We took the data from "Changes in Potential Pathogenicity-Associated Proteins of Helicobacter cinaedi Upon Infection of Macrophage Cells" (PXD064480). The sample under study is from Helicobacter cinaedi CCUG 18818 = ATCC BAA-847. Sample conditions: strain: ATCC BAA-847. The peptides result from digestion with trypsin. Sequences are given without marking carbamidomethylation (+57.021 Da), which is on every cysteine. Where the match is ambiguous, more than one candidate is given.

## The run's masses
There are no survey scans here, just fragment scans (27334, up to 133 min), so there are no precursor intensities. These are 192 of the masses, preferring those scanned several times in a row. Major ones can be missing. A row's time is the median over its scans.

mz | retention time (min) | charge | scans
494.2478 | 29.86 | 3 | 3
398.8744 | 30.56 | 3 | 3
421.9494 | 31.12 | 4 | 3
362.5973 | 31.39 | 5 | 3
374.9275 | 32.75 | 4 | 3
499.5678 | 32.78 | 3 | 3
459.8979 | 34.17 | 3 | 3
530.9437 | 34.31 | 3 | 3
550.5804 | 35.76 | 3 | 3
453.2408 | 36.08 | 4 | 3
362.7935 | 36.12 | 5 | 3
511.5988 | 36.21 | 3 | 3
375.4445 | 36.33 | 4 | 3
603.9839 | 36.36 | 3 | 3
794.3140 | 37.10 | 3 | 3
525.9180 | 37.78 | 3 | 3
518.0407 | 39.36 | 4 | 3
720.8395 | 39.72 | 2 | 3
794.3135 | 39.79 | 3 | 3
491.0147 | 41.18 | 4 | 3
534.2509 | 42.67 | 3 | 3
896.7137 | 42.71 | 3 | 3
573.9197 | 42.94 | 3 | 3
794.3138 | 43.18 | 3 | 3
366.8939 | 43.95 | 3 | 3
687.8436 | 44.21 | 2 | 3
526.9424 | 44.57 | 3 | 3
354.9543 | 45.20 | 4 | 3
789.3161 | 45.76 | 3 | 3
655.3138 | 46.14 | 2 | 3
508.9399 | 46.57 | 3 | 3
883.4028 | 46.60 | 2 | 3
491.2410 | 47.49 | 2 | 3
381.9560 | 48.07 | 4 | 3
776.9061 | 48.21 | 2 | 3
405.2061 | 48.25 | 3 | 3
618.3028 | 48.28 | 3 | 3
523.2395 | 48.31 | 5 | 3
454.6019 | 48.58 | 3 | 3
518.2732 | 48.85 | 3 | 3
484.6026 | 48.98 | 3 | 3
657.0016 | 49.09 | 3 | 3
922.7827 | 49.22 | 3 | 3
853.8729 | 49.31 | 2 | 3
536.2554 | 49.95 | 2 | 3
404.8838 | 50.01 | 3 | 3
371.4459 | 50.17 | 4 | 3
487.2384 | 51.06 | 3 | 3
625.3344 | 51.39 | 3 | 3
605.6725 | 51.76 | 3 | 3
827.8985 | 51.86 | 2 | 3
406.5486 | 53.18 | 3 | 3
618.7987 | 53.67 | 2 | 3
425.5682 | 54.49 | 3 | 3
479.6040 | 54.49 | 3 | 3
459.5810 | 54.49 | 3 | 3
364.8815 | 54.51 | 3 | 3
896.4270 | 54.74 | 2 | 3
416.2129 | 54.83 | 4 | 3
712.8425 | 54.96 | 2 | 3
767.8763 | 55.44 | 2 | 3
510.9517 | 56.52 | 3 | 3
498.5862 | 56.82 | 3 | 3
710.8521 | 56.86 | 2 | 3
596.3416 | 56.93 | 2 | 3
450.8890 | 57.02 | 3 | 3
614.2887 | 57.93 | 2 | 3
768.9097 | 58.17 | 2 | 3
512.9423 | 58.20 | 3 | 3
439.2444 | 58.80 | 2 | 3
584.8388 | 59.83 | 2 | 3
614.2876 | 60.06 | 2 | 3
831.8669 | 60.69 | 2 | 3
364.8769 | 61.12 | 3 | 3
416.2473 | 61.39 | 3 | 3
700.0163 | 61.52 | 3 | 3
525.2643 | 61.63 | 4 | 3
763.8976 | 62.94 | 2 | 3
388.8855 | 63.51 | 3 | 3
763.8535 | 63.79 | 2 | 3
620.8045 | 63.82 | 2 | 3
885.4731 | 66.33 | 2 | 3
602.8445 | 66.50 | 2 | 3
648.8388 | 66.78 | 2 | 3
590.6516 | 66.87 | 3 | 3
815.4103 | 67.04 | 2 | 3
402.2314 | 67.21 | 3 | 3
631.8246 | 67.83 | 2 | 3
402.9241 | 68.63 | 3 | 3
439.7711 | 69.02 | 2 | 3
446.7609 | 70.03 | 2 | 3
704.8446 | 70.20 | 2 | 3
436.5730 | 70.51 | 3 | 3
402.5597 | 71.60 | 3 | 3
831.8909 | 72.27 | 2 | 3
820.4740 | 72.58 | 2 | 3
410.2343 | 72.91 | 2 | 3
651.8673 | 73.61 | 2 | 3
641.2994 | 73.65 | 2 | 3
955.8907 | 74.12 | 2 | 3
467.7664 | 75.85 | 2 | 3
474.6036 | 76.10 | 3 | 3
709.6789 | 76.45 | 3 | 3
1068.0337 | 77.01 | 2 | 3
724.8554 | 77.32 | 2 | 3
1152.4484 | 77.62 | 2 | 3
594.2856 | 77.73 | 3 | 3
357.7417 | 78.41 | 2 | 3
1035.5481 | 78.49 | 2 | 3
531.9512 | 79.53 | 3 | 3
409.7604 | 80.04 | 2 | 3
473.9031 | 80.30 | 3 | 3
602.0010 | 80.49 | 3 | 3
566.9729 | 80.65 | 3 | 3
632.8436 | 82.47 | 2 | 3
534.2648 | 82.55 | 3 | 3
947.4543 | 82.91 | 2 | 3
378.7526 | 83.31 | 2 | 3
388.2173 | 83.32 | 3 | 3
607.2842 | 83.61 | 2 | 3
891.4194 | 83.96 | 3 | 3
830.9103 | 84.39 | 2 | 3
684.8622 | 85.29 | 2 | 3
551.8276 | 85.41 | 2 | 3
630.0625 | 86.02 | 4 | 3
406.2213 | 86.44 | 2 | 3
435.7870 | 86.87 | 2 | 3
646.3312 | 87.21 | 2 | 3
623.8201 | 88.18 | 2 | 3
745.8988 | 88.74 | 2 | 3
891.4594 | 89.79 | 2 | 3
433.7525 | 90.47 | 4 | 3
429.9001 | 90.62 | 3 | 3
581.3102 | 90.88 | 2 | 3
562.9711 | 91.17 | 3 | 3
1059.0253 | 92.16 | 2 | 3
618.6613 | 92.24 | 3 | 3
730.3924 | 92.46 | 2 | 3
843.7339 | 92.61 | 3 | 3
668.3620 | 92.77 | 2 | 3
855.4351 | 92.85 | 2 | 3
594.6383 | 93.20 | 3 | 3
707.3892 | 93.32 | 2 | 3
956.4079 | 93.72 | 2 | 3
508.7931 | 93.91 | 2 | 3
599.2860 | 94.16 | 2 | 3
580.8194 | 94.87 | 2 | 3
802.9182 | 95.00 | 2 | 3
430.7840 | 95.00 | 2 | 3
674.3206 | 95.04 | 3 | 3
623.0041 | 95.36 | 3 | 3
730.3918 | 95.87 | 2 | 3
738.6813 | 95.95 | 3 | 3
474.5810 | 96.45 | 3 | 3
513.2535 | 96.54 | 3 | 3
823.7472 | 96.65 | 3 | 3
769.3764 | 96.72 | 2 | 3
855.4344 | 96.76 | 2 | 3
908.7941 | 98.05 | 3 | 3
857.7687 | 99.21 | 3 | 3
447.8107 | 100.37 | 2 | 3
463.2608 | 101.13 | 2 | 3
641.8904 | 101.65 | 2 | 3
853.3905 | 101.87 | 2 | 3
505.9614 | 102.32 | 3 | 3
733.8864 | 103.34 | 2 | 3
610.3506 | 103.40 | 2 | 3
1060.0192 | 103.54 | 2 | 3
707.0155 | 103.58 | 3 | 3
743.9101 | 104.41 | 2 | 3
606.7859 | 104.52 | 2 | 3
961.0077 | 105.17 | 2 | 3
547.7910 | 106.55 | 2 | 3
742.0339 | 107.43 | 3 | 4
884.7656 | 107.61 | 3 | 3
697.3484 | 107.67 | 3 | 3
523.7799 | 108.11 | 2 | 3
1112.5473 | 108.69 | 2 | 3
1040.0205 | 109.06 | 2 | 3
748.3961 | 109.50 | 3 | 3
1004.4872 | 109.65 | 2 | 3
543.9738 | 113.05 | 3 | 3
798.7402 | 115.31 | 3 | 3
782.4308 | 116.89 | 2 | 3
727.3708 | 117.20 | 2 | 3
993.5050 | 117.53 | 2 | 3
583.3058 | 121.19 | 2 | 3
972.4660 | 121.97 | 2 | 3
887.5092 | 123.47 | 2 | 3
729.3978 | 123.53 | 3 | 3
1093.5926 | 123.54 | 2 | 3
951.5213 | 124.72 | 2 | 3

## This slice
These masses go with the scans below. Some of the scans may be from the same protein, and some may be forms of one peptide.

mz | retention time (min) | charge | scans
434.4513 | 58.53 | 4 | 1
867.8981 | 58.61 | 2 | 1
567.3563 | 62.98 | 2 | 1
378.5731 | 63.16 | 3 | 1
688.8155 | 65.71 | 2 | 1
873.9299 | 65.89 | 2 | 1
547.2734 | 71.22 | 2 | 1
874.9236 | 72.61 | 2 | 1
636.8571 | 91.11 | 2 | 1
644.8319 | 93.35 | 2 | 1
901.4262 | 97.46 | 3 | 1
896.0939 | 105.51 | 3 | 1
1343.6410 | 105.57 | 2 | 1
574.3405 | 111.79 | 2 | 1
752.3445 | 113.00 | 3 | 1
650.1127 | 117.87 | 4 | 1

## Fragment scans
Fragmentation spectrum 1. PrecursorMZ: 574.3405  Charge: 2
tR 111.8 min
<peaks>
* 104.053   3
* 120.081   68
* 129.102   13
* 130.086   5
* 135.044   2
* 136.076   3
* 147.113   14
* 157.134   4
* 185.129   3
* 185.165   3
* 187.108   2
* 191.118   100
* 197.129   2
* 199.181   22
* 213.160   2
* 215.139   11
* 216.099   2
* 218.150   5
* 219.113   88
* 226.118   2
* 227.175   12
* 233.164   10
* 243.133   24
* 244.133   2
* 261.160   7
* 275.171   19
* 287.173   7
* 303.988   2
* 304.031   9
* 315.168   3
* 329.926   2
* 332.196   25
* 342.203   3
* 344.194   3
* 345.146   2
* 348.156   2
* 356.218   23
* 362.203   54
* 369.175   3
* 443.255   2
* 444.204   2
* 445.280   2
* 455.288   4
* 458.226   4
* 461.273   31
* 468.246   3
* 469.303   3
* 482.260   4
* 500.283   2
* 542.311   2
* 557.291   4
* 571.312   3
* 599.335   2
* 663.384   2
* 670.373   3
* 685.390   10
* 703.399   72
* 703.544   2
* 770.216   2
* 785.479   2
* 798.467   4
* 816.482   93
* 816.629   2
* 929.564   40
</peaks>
Sequence: AFILEIVSGAK, almost certain
Source protein: Polyribonucleotide nucleotidyltransferase (pnp, A0AAI8MHJ3)
Peaks accounted for: y1 (147.113); y2 (218.150); y3 (275.171); y4 (362.203); y5 (461.273); y7 (703.399); y8 (816.482); y9 (929.564); b2 (219.113); b3 (332.196); b4 (445.280); y1-H2O (129.102); y1-NH3 (130.086); y4-H2O (344.194); y7-H2O (685.390); y8-H2O (798.467); a2 (191.118); internal-IV-CO (185.165); internal-VS (187.108); internal-IL-CO (199.181); internal-IV (213.160); internal-LE-CO (215.139); internal-SGA (216.099); internal-IL (227.175); internal-FI-CO (233.164); internal-LE (243.133); internal-FI (261.160); internal-VSGA (315.168); internal-EIV (342.203); internal-ILE (356.218); internal-LEIV (455.288); internal-ILEI (469.303); imm F (120.081)

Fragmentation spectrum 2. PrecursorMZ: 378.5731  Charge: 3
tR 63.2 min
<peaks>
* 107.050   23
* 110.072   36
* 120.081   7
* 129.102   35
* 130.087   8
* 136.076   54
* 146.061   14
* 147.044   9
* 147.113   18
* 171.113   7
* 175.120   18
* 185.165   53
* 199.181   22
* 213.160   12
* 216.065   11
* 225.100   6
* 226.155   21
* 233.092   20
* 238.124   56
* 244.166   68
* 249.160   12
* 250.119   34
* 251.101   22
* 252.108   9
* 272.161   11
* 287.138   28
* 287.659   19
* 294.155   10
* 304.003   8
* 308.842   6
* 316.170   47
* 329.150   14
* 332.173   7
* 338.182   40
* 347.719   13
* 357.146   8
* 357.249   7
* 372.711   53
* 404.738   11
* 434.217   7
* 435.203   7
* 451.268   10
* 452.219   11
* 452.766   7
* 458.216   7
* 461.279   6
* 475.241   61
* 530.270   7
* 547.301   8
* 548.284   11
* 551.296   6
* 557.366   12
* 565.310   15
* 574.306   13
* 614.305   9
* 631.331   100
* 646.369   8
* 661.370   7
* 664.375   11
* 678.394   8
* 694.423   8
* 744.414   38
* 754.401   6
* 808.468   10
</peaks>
Sequence: IVLNHSILPK, almost certain
Source protein: Polyribonucleotide nucleotidyltransferase (pnp, A0AAI8MHJ3)
Peaks accounted for: y1 (147.113); y2 (244.166); y3 (357.249); y5 (557.366); y6 (694.423); y6++ (347.719); y7 (808.468); y7++ (404.738); y8++ (461.279); b2 (213.160); b6 (664.375); y1-H2O (129.102); y1-NH3 (130.087); y2-H2O (226.155); y8-NH3++ (452.766); b6-H2O (646.369); a2 (185.165); internal-HSIL (451.268); imm H (110.072)
Probably co-isolated: NYLLGVHYR [z=3] - y1 (175.120); y2 (338.182); y3 (475.241); y4 (574.306); y5 (631.331); y6 (744.414)

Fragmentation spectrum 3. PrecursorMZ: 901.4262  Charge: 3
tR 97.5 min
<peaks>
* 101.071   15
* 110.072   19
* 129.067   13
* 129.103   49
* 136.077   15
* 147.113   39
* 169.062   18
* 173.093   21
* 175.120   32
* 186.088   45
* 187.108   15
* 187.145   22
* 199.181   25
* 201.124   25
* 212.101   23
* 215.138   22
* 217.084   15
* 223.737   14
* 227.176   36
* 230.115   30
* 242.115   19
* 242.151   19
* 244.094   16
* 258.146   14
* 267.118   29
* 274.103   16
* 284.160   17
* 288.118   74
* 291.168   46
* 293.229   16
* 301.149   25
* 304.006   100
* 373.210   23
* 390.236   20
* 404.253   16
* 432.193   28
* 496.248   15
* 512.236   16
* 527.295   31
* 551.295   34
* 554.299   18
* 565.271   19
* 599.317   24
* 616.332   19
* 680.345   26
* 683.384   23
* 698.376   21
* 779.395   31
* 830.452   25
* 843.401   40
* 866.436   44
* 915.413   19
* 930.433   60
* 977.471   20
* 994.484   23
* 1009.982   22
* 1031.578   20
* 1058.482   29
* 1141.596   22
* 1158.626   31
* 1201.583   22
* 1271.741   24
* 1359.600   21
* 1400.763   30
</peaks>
Sequence: GQTQALVSATLGSENDAQSYEM(ox)LGSK via the M+1 peak, highly likely; GQTQALVSATLGSEN(deam)DAQSYEM(ox)LGSK, less likely
Either deamidation, or the instrument picked a heavier isotope.
Source protein: Polyribonucleotide nucleotidyltransferase (pnp, A0AAI8MHJ3)
Peaks accounted for (best match): y1 (147.113); y3 (291.168); y4 (404.253); y5 (551.295); y6 (680.345); y7 (843.401); y8 (930.433); y9 (1058.482); y10++ (565.271); b2 (186.088); b6 (599.317); b7 (698.376); y1-H2O (129.103); y6-CH4SO (616.332); y7-CH4SO (779.395); y8-CH4SO (866.436); b2-NH3 (169.062); internal-VSA (258.146); internal-GSE (274.103); internal-SATL (373.210); imm Q (101.071); imm Y (136.077)

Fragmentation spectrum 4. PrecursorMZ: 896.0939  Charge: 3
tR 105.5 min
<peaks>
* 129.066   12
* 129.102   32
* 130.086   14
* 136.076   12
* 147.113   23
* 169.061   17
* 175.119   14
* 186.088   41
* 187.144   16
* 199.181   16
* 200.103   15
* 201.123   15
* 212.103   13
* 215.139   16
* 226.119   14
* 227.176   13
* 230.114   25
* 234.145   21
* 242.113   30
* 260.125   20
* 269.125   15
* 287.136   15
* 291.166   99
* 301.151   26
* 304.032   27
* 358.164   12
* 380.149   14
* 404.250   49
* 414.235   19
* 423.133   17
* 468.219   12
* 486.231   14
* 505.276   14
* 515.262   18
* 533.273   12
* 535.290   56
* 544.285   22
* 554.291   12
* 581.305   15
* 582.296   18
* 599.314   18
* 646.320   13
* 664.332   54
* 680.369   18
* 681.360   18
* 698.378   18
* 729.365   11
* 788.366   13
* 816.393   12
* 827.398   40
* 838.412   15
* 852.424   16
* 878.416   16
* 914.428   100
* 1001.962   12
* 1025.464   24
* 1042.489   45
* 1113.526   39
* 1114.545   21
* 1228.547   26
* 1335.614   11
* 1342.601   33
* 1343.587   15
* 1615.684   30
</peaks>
Sequence: GQTQALVSATLGSENDAQSYEMLGSK via the M+1 peak, almost certain
Source protein: Polyribonucleotide nucleotidyltransferase (pnp, A0AAI8MHJ3)
Peaks accounted for: y1 (147.113); y2 (234.145); y3 (291.166); y4 (404.250); y5 (535.290); y6 (664.332); y7 (827.398); y8 (914.428); y9 (1042.489); y10 (1113.526); y11 (1228.547); y12 (1342.601); y15 (1615.684); b2 (186.088); b3 (287.136); b5 (486.231); b6 (599.314); b7 (698.378); y1-H2O (129.102); y1-NH3 (130.086); y6-H2O (646.320); y9-NH3 (1025.464); b2-NH3 (169.061); b3-H2O (269.125); b5-H2O (468.219); b6-H2O (581.305); b7-H2O (680.369); b7-NH3 (681.360); internal-TL-CO (187.144); internal-QA (200.103); internal-QT-H2O (212.103); internal-TL (215.139); internal-QT (230.114); internal-SAT-H2O (242.113); internal-SAT (260.125); internal-TQA (301.151); internal-TQAL (414.235); imm Y (136.076)

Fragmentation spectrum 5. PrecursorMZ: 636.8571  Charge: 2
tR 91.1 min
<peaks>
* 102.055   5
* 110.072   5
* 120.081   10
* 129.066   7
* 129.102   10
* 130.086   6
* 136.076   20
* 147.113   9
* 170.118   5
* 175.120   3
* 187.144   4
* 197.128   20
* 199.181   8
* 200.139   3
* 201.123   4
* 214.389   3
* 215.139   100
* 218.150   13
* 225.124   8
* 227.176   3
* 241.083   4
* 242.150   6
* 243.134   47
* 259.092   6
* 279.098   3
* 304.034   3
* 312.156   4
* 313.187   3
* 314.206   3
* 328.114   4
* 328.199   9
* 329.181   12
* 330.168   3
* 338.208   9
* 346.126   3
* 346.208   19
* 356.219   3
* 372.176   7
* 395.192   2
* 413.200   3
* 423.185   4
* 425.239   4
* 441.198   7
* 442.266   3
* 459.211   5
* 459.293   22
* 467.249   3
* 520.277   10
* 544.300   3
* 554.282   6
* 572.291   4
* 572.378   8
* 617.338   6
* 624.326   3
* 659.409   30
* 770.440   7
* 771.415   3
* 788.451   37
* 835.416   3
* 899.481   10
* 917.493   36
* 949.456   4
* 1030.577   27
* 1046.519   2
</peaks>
Sequence: EILEESLLQAK, almost certain
Source protein: Polyribonucleotide nucleotidyltransferase (pnp, A0AAI8MHJ3)
Peaks accounted for: y1 (147.113); y2 (218.150); y3 (346.208); y4 (459.293); y5 (572.378); y6 (659.409); y7 (788.451); y8 (917.493); y9 (1030.577); b2 (243.134); b3 (356.219); y1-H2O (129.102); y1-NH3 (130.086); y2-H2O (200.139); y2-NH3 (201.123); y3-H2O (328.199); y3-NH3 (329.181); y4-NH3 (442.266); y7-H2O (770.440); y8-H2O (899.481); b2-H2O (225.124); b3-H2O (338.208); b4-H2O (467.249); a1 (102.055); a2 (215.139); internal-IL-CO (199.181); internal-IL (227.176); internal-EE-H2O (241.083); internal-LQ (242.150); internal-EE (259.092); internal-ESL-H2O (312.156); internal-LQA (313.187); internal-SLL (314.206); internal-EES-H2O (328.114); internal-ESL (330.168); internal-EES (346.126); internal-LEE (372.176); internal-LEES (459.211)

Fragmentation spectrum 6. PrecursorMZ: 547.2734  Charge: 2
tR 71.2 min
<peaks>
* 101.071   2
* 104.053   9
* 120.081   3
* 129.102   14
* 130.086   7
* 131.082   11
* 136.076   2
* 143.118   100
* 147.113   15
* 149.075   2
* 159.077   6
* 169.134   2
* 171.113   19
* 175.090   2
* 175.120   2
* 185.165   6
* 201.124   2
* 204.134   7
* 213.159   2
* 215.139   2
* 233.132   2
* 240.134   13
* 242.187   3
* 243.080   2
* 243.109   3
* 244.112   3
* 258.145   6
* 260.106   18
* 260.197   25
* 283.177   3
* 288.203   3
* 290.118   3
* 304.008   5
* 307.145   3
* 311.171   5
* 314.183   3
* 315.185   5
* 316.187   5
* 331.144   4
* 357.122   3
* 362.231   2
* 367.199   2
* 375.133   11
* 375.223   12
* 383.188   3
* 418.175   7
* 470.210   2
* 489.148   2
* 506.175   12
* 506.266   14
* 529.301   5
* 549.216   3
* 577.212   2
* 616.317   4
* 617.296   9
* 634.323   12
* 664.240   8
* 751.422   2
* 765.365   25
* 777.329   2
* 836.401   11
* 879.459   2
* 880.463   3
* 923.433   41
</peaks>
Sequence: GISAMQMDIK, almost certain
Source protein: Polyribonucleotide nucleotidyltransferase (pnp, A0AAI8MHJ3)
Peaks accounted for: y1 (147.113); y2 (260.197); y3 (375.223); y4 (506.266); y5 (634.323); y6 (765.365); y6++ (383.188); y7 (836.401); y8 (923.433); b2 (171.113); b3 (258.145); y1-H2O (129.102); y1-NH3 (130.086); y2-H2O (242.187); y5-H2O (616.317); y5-NH3 (617.296); b3-H2O (240.134); b4-H2O (311.171); a2 (143.118); internal-SA-CO (131.082); internal-SA (159.077); internal-IS (201.124); internal-MQ (260.106); internal-SAM (290.118); internal-AMQ (331.144); internal-QMD (375.133); internal-SAMQ (418.175); internal-MQMD (506.175); imm Q (101.071); imm M (104.053)

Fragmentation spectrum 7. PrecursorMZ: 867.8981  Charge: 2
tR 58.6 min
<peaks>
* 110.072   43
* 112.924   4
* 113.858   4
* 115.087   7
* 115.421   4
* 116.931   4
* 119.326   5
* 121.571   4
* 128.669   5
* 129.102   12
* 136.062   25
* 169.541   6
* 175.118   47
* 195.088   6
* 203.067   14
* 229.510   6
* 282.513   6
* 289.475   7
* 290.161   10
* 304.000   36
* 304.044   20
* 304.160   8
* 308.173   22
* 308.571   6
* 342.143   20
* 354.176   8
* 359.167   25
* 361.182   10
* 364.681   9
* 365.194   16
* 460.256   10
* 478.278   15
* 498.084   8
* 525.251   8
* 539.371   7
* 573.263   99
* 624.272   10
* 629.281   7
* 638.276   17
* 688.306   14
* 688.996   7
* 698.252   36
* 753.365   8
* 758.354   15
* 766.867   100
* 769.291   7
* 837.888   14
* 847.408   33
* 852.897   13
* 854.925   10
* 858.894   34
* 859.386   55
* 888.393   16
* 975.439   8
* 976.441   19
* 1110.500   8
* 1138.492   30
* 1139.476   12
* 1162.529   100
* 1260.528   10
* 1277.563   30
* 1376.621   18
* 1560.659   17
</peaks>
Sequence: SDRVDWESYHVGER, almost certain
Source protein: Polyribonucleotide nucleotidyltransferase (pnp, A0AAI8MHJ3)
Peaks accounted for: y1 (175.118); y2 (304.160); y3 (361.182); y4 (460.256); y7 (847.408); y8 (976.441); y9 (1162.529); y10 (1277.563); y11 (1376.621); y12++ (766.867); b2 (203.067); b3 (359.167); b5 (573.263); b7 (888.393); b9 (1138.492); b10++ (638.276); b13 (1560.659); y10-NH3 (1260.528); y12-NH3++ (758.354); b3-NH3 (342.143); parent-H2O++ (858.894); parent-NH3++ (859.386); imm H (110.072)

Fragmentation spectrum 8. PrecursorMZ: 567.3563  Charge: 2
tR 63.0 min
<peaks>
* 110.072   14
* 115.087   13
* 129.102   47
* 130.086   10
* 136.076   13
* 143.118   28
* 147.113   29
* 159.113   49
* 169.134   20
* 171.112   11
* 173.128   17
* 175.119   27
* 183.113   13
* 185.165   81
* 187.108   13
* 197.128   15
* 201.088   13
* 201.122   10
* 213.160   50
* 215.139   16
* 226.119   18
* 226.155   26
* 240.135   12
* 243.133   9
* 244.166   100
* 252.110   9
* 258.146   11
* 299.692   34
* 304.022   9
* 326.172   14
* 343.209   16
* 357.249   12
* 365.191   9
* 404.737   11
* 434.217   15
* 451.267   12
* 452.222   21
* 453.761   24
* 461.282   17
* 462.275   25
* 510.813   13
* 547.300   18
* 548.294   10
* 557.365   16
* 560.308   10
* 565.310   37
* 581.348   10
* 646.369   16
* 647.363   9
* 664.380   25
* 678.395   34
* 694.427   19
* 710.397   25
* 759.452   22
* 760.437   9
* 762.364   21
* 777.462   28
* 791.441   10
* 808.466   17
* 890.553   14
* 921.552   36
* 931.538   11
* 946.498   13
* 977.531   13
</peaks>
Same neutral mass as scan 2, at another charge and at about the same time. Shared peaks include scan 2's y1, y2, y3, y5, y6, y7, y7++ and y8++.
Sequence: IVLNHSILPK, almost certain
Source protein: Polyribonucleotide nucleotidyltransferase (pnp, A0AAI8MHJ3)
Peaks accounted for: y1 (147.113); y2 (244.166); y3 (357.249); y5 (557.365); y6 (694.427); y7 (808.466); y7++ (404.737); y8 (921.552); y8++ (461.282); y9++ (510.813); b2 (213.160); b6 (664.380); b7 (777.462); b8 (890.553); y1-H2O (129.102); y1-NH3 (130.086); y2-H2O (226.155); y7-NH3 (791.441); b6-H2O (646.369); b7-H2O (759.452); b7-NH3 (760.437); a2 (185.165); internal-SI-CO (173.128); internal-SI-H2O (183.113); internal-SI (201.122); internal-NH (252.110); internal-LNH (365.191); internal-HSIL (451.267); internal-LNHS (452.222); imm H (110.072)

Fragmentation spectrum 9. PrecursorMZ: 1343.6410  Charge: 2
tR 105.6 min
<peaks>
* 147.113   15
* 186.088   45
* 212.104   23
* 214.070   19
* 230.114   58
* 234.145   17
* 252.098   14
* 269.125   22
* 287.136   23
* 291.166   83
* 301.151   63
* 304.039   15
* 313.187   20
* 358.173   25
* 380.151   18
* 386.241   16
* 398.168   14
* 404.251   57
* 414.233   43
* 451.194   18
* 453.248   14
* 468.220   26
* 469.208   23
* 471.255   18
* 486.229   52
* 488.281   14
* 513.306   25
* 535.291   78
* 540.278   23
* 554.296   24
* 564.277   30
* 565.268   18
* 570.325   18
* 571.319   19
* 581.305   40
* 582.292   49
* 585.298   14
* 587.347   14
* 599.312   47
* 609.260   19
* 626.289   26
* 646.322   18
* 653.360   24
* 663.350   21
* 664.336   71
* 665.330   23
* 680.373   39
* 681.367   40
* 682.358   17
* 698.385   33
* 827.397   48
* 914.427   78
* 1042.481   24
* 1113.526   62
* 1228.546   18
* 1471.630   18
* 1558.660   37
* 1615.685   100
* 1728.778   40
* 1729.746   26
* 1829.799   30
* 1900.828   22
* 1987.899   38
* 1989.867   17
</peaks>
Sequence: GQTQALVSATLGSENDAQSYEMLGSK via the M+1 peak, almost certain
Source protein: Polyribonucleotide nucleotidyltransferase (pnp, A0AAI8MHJ3)
Peaks accounted for: y1 (147.113); y2 (234.145); y3 (291.166); y4 (404.251); y5 (535.291); y6 (664.336); y7 (827.397); y8 (914.427); y9 (1042.481); y10 (1113.526); y11 (1228.546); y13 (1471.630); y14 (1558.660); y15 (1615.685); y16 (1728.778); y17 (1829.799); y18 (1900.828); y19 (1987.899); b2 (186.088); b3 (287.136); b5 (486.229); b6 (599.312); b7 (698.385); y4-H2O (386.241); y6-H2O (646.322); b3-H2O (269.125); b4-NH3 (398.168); b5-H2O (468.220); b5-NH3 (469.208); b6-H2O (581.305); b6-NH3 (582.292); b7-H2O (680.373); b7-NH3 (681.367); a6 (571.319); internal-QT-H2O (212.104); internal-QT (230.114); internal-TQA (301.151); internal-QAL (313.187); internal-QTQ (358.173); internal-TQAL (414.233)

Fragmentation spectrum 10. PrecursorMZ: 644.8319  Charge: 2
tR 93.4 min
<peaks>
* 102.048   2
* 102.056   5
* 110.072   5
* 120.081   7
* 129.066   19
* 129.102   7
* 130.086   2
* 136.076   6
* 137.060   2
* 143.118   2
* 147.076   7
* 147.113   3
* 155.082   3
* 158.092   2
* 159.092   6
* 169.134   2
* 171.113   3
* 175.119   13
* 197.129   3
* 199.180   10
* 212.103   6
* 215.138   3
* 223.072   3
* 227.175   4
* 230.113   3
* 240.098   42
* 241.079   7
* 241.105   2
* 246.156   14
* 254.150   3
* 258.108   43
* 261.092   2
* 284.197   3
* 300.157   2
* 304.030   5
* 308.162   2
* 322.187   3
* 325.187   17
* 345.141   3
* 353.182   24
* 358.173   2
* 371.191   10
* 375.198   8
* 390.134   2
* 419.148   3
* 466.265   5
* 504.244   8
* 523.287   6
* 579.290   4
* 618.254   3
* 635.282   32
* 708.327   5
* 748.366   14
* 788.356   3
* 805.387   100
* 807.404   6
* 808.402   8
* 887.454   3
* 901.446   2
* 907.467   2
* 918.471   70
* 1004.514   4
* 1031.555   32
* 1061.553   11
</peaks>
Sequence: EQILGIMEEAR, almost certain
Source protein: Polyribonucleotide nucleotidyltransferase (pnp, A0AAI8MHJ3)
Peaks accounted for: y1 (175.119); y2 (246.156); y3 (375.198); y4 (504.244); y5 (635.282); y6 (748.366); y7 (805.387); y8 (918.471); y9 (1031.555); b2 (258.108); b3 (371.191); y1-NH3 (158.092); y3-NH3 (358.173); y5-NH3 (618.254); y7-NH3 (788.356); y8-NH3 (901.446); b2-H2O (240.098); b2-NH3 (241.079); b3-H2O (353.182); b4-H2O (466.265); b5-H2O (523.287); a1 (102.056); a2 (230.113); internal-LG-CO (143.118); internal-LG (171.113); internal-IL-CO (199.180); internal-IL (227.175); internal-ME (261.092); internal-ILG (284.197); internal-MEE (390.134)

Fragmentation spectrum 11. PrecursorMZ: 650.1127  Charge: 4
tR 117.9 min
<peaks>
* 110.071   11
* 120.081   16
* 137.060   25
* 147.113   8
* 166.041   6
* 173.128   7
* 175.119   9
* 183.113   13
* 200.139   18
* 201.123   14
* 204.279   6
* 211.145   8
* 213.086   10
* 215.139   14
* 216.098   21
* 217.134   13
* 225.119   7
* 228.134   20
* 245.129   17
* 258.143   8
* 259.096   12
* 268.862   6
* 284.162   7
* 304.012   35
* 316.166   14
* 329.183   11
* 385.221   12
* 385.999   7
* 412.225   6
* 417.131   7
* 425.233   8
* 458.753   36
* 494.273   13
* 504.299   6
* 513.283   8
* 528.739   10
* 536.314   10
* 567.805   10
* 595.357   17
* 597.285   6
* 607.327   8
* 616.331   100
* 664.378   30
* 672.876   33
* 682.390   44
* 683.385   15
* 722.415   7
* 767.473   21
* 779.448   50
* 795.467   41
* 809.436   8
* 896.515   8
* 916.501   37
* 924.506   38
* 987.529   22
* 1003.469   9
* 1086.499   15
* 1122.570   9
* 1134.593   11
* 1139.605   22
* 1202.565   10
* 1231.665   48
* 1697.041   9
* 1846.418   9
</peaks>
Sequence: DIRPISIETNILPFAHGSVLFTR via the M+1 peak, almost certain
Source protein: Polyribonucleotide nucleotidyltransferase (pnp, A0AAI8MHJ3)
Peaks accounted for: y1 (175.119); y4 (536.314); y6 (722.415); y7 (779.448); y8 (916.501); y8++ (458.753); y9 (987.529); y9++ (494.273); y10 (1134.593); y10++ (567.805); y11 (1231.665); y11++ (616.331); y12++ (672.876); b3 (385.221); b5 (595.357); b6 (682.390); b7 (795.467); b8 (924.506); b9++ (513.283); b10 (1139.605); b12++ (683.385); y11-H2O++ (607.327); b6-H2O (664.378); b10-NH3 (1122.570); a2 (201.123); a7 (767.473); a8 (896.515); internal-NI-CO (200.139); internal-PI (211.145); internal-TN (216.098); internal-PF-CO (217.134); internal-NI (228.134); internal-PF (245.129); internal-PFA (316.166); internal-TNI (329.183); imm H (110.071); imm F (120.081)

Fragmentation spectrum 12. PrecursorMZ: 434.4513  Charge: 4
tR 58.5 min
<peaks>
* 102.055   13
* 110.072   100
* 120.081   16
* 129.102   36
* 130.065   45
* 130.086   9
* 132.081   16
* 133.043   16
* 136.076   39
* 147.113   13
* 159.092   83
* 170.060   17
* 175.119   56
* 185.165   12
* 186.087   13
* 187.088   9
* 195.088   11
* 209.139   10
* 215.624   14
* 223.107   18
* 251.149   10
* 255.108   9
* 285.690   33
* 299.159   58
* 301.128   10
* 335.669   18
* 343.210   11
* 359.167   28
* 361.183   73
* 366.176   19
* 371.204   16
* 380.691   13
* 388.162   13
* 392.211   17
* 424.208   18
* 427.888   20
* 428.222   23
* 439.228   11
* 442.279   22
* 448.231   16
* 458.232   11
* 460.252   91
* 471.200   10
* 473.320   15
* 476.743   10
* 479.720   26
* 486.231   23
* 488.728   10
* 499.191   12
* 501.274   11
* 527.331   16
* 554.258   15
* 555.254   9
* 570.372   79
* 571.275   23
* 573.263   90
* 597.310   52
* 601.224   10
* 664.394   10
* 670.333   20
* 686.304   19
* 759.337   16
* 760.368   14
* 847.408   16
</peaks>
Same neutral mass as scan 7, in a different charge state and at about the same time. The peaks in common include that scan's b3, b5, y1, y3, y4 and y7.
Sequence: SDRVDWESYHVGER, almost certain
Source protein: Polyribonucleotide nucleotidyltransferase (pnp, A0AAI8MHJ3)
Peaks accounted for: y1 (175.119); y3 (361.183); y4 (460.252); y5 (597.310); y5++ (299.159); y6 (760.368); y6++ (380.691); y7 (847.408); y7++ (424.208); y8++ (488.728); b3 (359.167); b4 (458.232); b5 (573.263); b6 (759.337); y8-H2O++ (479.720); b5-H2O (555.254); internal-YH (301.128); internal-DRV (371.204); internal-SYH (388.162); internal-DRVD (486.231); imm E (102.055); imm H (110.072); imm Y (136.076); imm W (159.092)

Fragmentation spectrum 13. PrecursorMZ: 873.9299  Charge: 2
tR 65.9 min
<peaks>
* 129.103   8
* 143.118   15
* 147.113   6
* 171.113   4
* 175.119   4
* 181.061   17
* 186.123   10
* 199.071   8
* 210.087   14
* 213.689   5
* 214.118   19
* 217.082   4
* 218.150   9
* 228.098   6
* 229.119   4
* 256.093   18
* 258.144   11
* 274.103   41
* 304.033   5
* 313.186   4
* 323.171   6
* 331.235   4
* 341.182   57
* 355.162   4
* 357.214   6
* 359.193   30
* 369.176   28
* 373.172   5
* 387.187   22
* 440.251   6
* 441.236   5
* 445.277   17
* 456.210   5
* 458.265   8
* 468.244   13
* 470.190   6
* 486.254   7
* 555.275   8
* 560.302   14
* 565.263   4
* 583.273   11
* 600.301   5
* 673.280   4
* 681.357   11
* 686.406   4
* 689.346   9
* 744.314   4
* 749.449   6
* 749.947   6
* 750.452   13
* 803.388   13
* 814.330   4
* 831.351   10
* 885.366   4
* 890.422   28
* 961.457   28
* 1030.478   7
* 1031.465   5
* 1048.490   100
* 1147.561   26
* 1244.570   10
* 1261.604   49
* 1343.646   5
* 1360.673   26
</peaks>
Sequence: ESGIVNVSASNEDNLAK, almost certain
Source protein: Polyribonucleotide nucleotidyltransferase (pnp, A0AAI8MHJ3)
Peaks accounted for: y1 (147.113); y2 (218.150); y3 (331.235); y4 (445.277); y5 (560.302); y6 (689.346); y7 (803.388); y8 (890.422); y9 (961.457); y10 (1048.490); y11 (1147.561); y12 (1261.604); y13 (1360.673); b2 (217.082); b3 (274.103); b4 (387.187); b5 (486.254); b6 (600.301); y1-H2O (129.103); y10-H2O (1030.478); y10-NH3 (1031.465); y12-NH3 (1244.570); y13-NH3 (1343.646); b2-H2O (199.071); b3-H2O (256.093); b4-H2O (369.176); b5-H2O (468.244); b6-NH3 (583.273); b7-H2O (681.357); a4 (359.193); internal-GI-CO (143.118); internal-GI (171.113); internal-VN-CO (186.123); internal-VN (214.118); internal-SGI (258.144); internal-VNV (313.186); internal-SGIV (357.214)

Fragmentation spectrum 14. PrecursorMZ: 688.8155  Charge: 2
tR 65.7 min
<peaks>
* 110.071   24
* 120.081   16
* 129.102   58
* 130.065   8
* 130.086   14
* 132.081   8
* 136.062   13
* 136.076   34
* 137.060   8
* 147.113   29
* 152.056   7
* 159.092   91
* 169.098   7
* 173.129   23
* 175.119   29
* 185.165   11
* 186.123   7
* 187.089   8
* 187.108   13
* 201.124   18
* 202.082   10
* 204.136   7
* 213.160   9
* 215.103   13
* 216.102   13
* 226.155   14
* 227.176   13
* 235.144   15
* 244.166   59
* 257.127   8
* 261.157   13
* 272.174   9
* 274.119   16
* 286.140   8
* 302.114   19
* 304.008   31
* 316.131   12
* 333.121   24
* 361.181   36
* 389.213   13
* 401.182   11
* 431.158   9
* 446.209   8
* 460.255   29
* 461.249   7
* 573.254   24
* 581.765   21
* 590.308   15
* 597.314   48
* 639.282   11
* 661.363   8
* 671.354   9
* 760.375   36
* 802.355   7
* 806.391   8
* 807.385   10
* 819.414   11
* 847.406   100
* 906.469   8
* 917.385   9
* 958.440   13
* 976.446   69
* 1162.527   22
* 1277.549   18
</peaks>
Against scan 12, the neutral mass is about 358.16 Da lighter. Shared peaks include that scan's y1, y3, y4, y5, y6 and y7. Moved by the same mass: that scan's b5 to 215.103 (b2 here), b6 to 401.182 (b3 here).
Sequence: VDWESYHVGER, almost certain
Source protein: Polyribonucleotide nucleotidyltransferase (pnp, A0AAI8MHJ3)
Peaks accounted for: y1 (175.119); y3 (361.181); y4 (460.255); y5 (597.314); y6 (760.375); y7 (847.406); y8 (976.446); y9 (1162.527); y9++ (581.765); y10 (1277.549); y10++ (639.282); b2 (215.103); b3 (401.182); b7 (917.385); y8-H2O (958.440); y9-NH3++ (573.254); a2 (187.108); internal-DW-CO (274.119); internal-VGE (286.140); internal-DW (302.114); internal-WE (316.131); internal-DWE (431.158); imm H (110.071); imm Y (136.076); imm W (159.092)

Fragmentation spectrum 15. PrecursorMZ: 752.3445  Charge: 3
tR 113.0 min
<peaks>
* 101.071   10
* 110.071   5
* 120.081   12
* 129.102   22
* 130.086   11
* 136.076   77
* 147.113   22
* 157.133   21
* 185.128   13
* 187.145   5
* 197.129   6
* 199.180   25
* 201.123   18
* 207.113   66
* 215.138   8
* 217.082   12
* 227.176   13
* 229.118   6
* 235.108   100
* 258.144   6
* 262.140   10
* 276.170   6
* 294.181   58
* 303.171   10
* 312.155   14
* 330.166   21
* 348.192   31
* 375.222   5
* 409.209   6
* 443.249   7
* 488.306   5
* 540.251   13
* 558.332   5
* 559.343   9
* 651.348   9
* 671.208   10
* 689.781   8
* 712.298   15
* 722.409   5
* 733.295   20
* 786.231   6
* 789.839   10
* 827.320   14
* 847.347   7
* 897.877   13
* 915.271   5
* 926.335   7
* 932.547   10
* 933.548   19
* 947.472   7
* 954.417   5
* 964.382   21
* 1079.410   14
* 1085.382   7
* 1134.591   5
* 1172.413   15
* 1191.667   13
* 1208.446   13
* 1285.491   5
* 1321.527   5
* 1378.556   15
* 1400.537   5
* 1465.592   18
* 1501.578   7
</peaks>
Sequence: YAILTDISGLEDHDGDMDFK, almost certain
Source protein: Polyribonucleotide nucleotidyltransferase (pnp, A0AAI8MHJ3)
Peaks accounted for: y1 (147.113); y2 (294.181); y3 (409.209); y4 (540.251); y6 (712.298); y7 (827.320); y8 (964.382); y9 (1079.410); y10 (1208.446); y11 (1321.527); y12 (1378.556); y12++ (689.781); y13 (1465.592); y13++ (733.295); y14++ (789.839); y15++ (847.347); y16++ (897.877); y17++ (954.417); b2 (235.108); b3 (348.192); y1-H2O (129.102); y1-NH3 (130.086); y2-H2O (276.170); a2 (207.113); internal-AI-CO (157.133); internal-AI (185.128); internal-LT-CO (187.145); internal-LT-H2O (197.129); internal-IL-CO (199.180); internal-IS (201.123); internal-LT (215.138); internal-TD (217.082); internal-IL (227.176); internal-DI (229.118); internal-ISG (258.144); internal-LTD-H2O (312.155); internal-LTD (330.166); internal-ILTD (443.249); imm H (110.071); imm F (120.081); imm Y (136.076)

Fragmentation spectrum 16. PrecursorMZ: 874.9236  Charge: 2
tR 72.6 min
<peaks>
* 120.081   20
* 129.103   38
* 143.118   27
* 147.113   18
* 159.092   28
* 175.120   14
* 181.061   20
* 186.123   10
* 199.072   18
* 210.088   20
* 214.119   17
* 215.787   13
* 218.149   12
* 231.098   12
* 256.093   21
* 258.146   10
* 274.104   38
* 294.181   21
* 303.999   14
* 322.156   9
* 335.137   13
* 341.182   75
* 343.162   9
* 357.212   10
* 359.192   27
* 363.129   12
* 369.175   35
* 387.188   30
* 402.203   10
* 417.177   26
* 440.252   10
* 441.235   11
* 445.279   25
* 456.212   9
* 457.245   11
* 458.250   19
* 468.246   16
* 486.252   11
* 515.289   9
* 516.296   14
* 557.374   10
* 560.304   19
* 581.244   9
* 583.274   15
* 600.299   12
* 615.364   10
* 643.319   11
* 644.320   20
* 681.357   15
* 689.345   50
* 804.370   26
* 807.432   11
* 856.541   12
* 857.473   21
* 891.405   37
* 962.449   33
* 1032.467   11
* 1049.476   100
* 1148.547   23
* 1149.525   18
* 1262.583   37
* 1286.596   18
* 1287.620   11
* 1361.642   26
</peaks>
Sequence: ESGIVNVSASN(deam)EDNLAK via the M+1 peak, highly likely
Source protein: Polyribonucleotide nucleotidyltransferase (pnp, A0AAI8MHJ3)
Peaks accounted for: y1 (147.113); y2 (218.149); y4 (445.279); y5 (560.304); y6 (689.345); y7 (804.370); y8 (891.405); y9 (962.449); y10 (1049.476); y11 (1148.547); y12 (1262.583); y13 (1361.642); b3 (274.104); b4 (387.188); b5 (486.252); b6 (600.299); y1-H2O (129.103); b2-H2O (199.072); b3-H2O (256.093); b4-H2O (369.175); b5-H2O (468.246); b6-NH3 (583.274); b7-H2O (681.357); a4 (359.192); internal-VN-CO (186.123); internal-VN (214.119); internal-SGI (258.146); internal-DNL (343.162); internal-SGIV (357.212)

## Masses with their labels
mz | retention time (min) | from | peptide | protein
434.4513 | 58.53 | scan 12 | SDRVDWESYHVGER | pnp
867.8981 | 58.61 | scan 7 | SDRVDWESYHVGER | pnp
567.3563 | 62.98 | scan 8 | IVLNHSILPK | pnp
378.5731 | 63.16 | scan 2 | IVLNHSILPK | pnp
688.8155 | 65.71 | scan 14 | VDWESYHVGER | pnp
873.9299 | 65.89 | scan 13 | ESGIVNVSASNEDNLAK | pnp
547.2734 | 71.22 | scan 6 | GISAMQMDIK | pnp
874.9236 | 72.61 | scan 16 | ESGIVNVSASN(deam)EDNLAK via the M+1 peak | pnp
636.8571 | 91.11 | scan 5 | EILEESLLQAK | pnp
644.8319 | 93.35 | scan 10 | EQILGIMEEAR | pnp
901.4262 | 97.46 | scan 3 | GQTQALVSATLGSENDAQSYEM(ox)LGSK via the M+1 peak | pnp
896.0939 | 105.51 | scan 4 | GQTQALVSATLGSENDAQSYEMLGSK via the M+1 peak | pnp
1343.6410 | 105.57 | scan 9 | GQTQALVSATLGSENDAQSYEMLGSK via the M+1 peak | pnp
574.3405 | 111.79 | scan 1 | AFILEIVSGAK | pnp
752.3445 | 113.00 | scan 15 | YAILTDISGLEDHDGDMDFK | pnp
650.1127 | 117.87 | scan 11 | DIRPISIETNILPFAHGSVLFTR via the M+1 peak | pnp

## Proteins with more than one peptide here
- Scans 1, 2, 3, 4, 5, 6, 7, 8, 9, 10, 11, 12, 13, 14, 15 and 16: 11 peptides of Polyribonucleotide nucleotidyltransferase (pnp, A0AAI8MHJ3). These scans cover residues 329-377, 480-499, 506-515, 522-532, 536-546, 549-558, 596-612 and 615-639 of its 704 residues.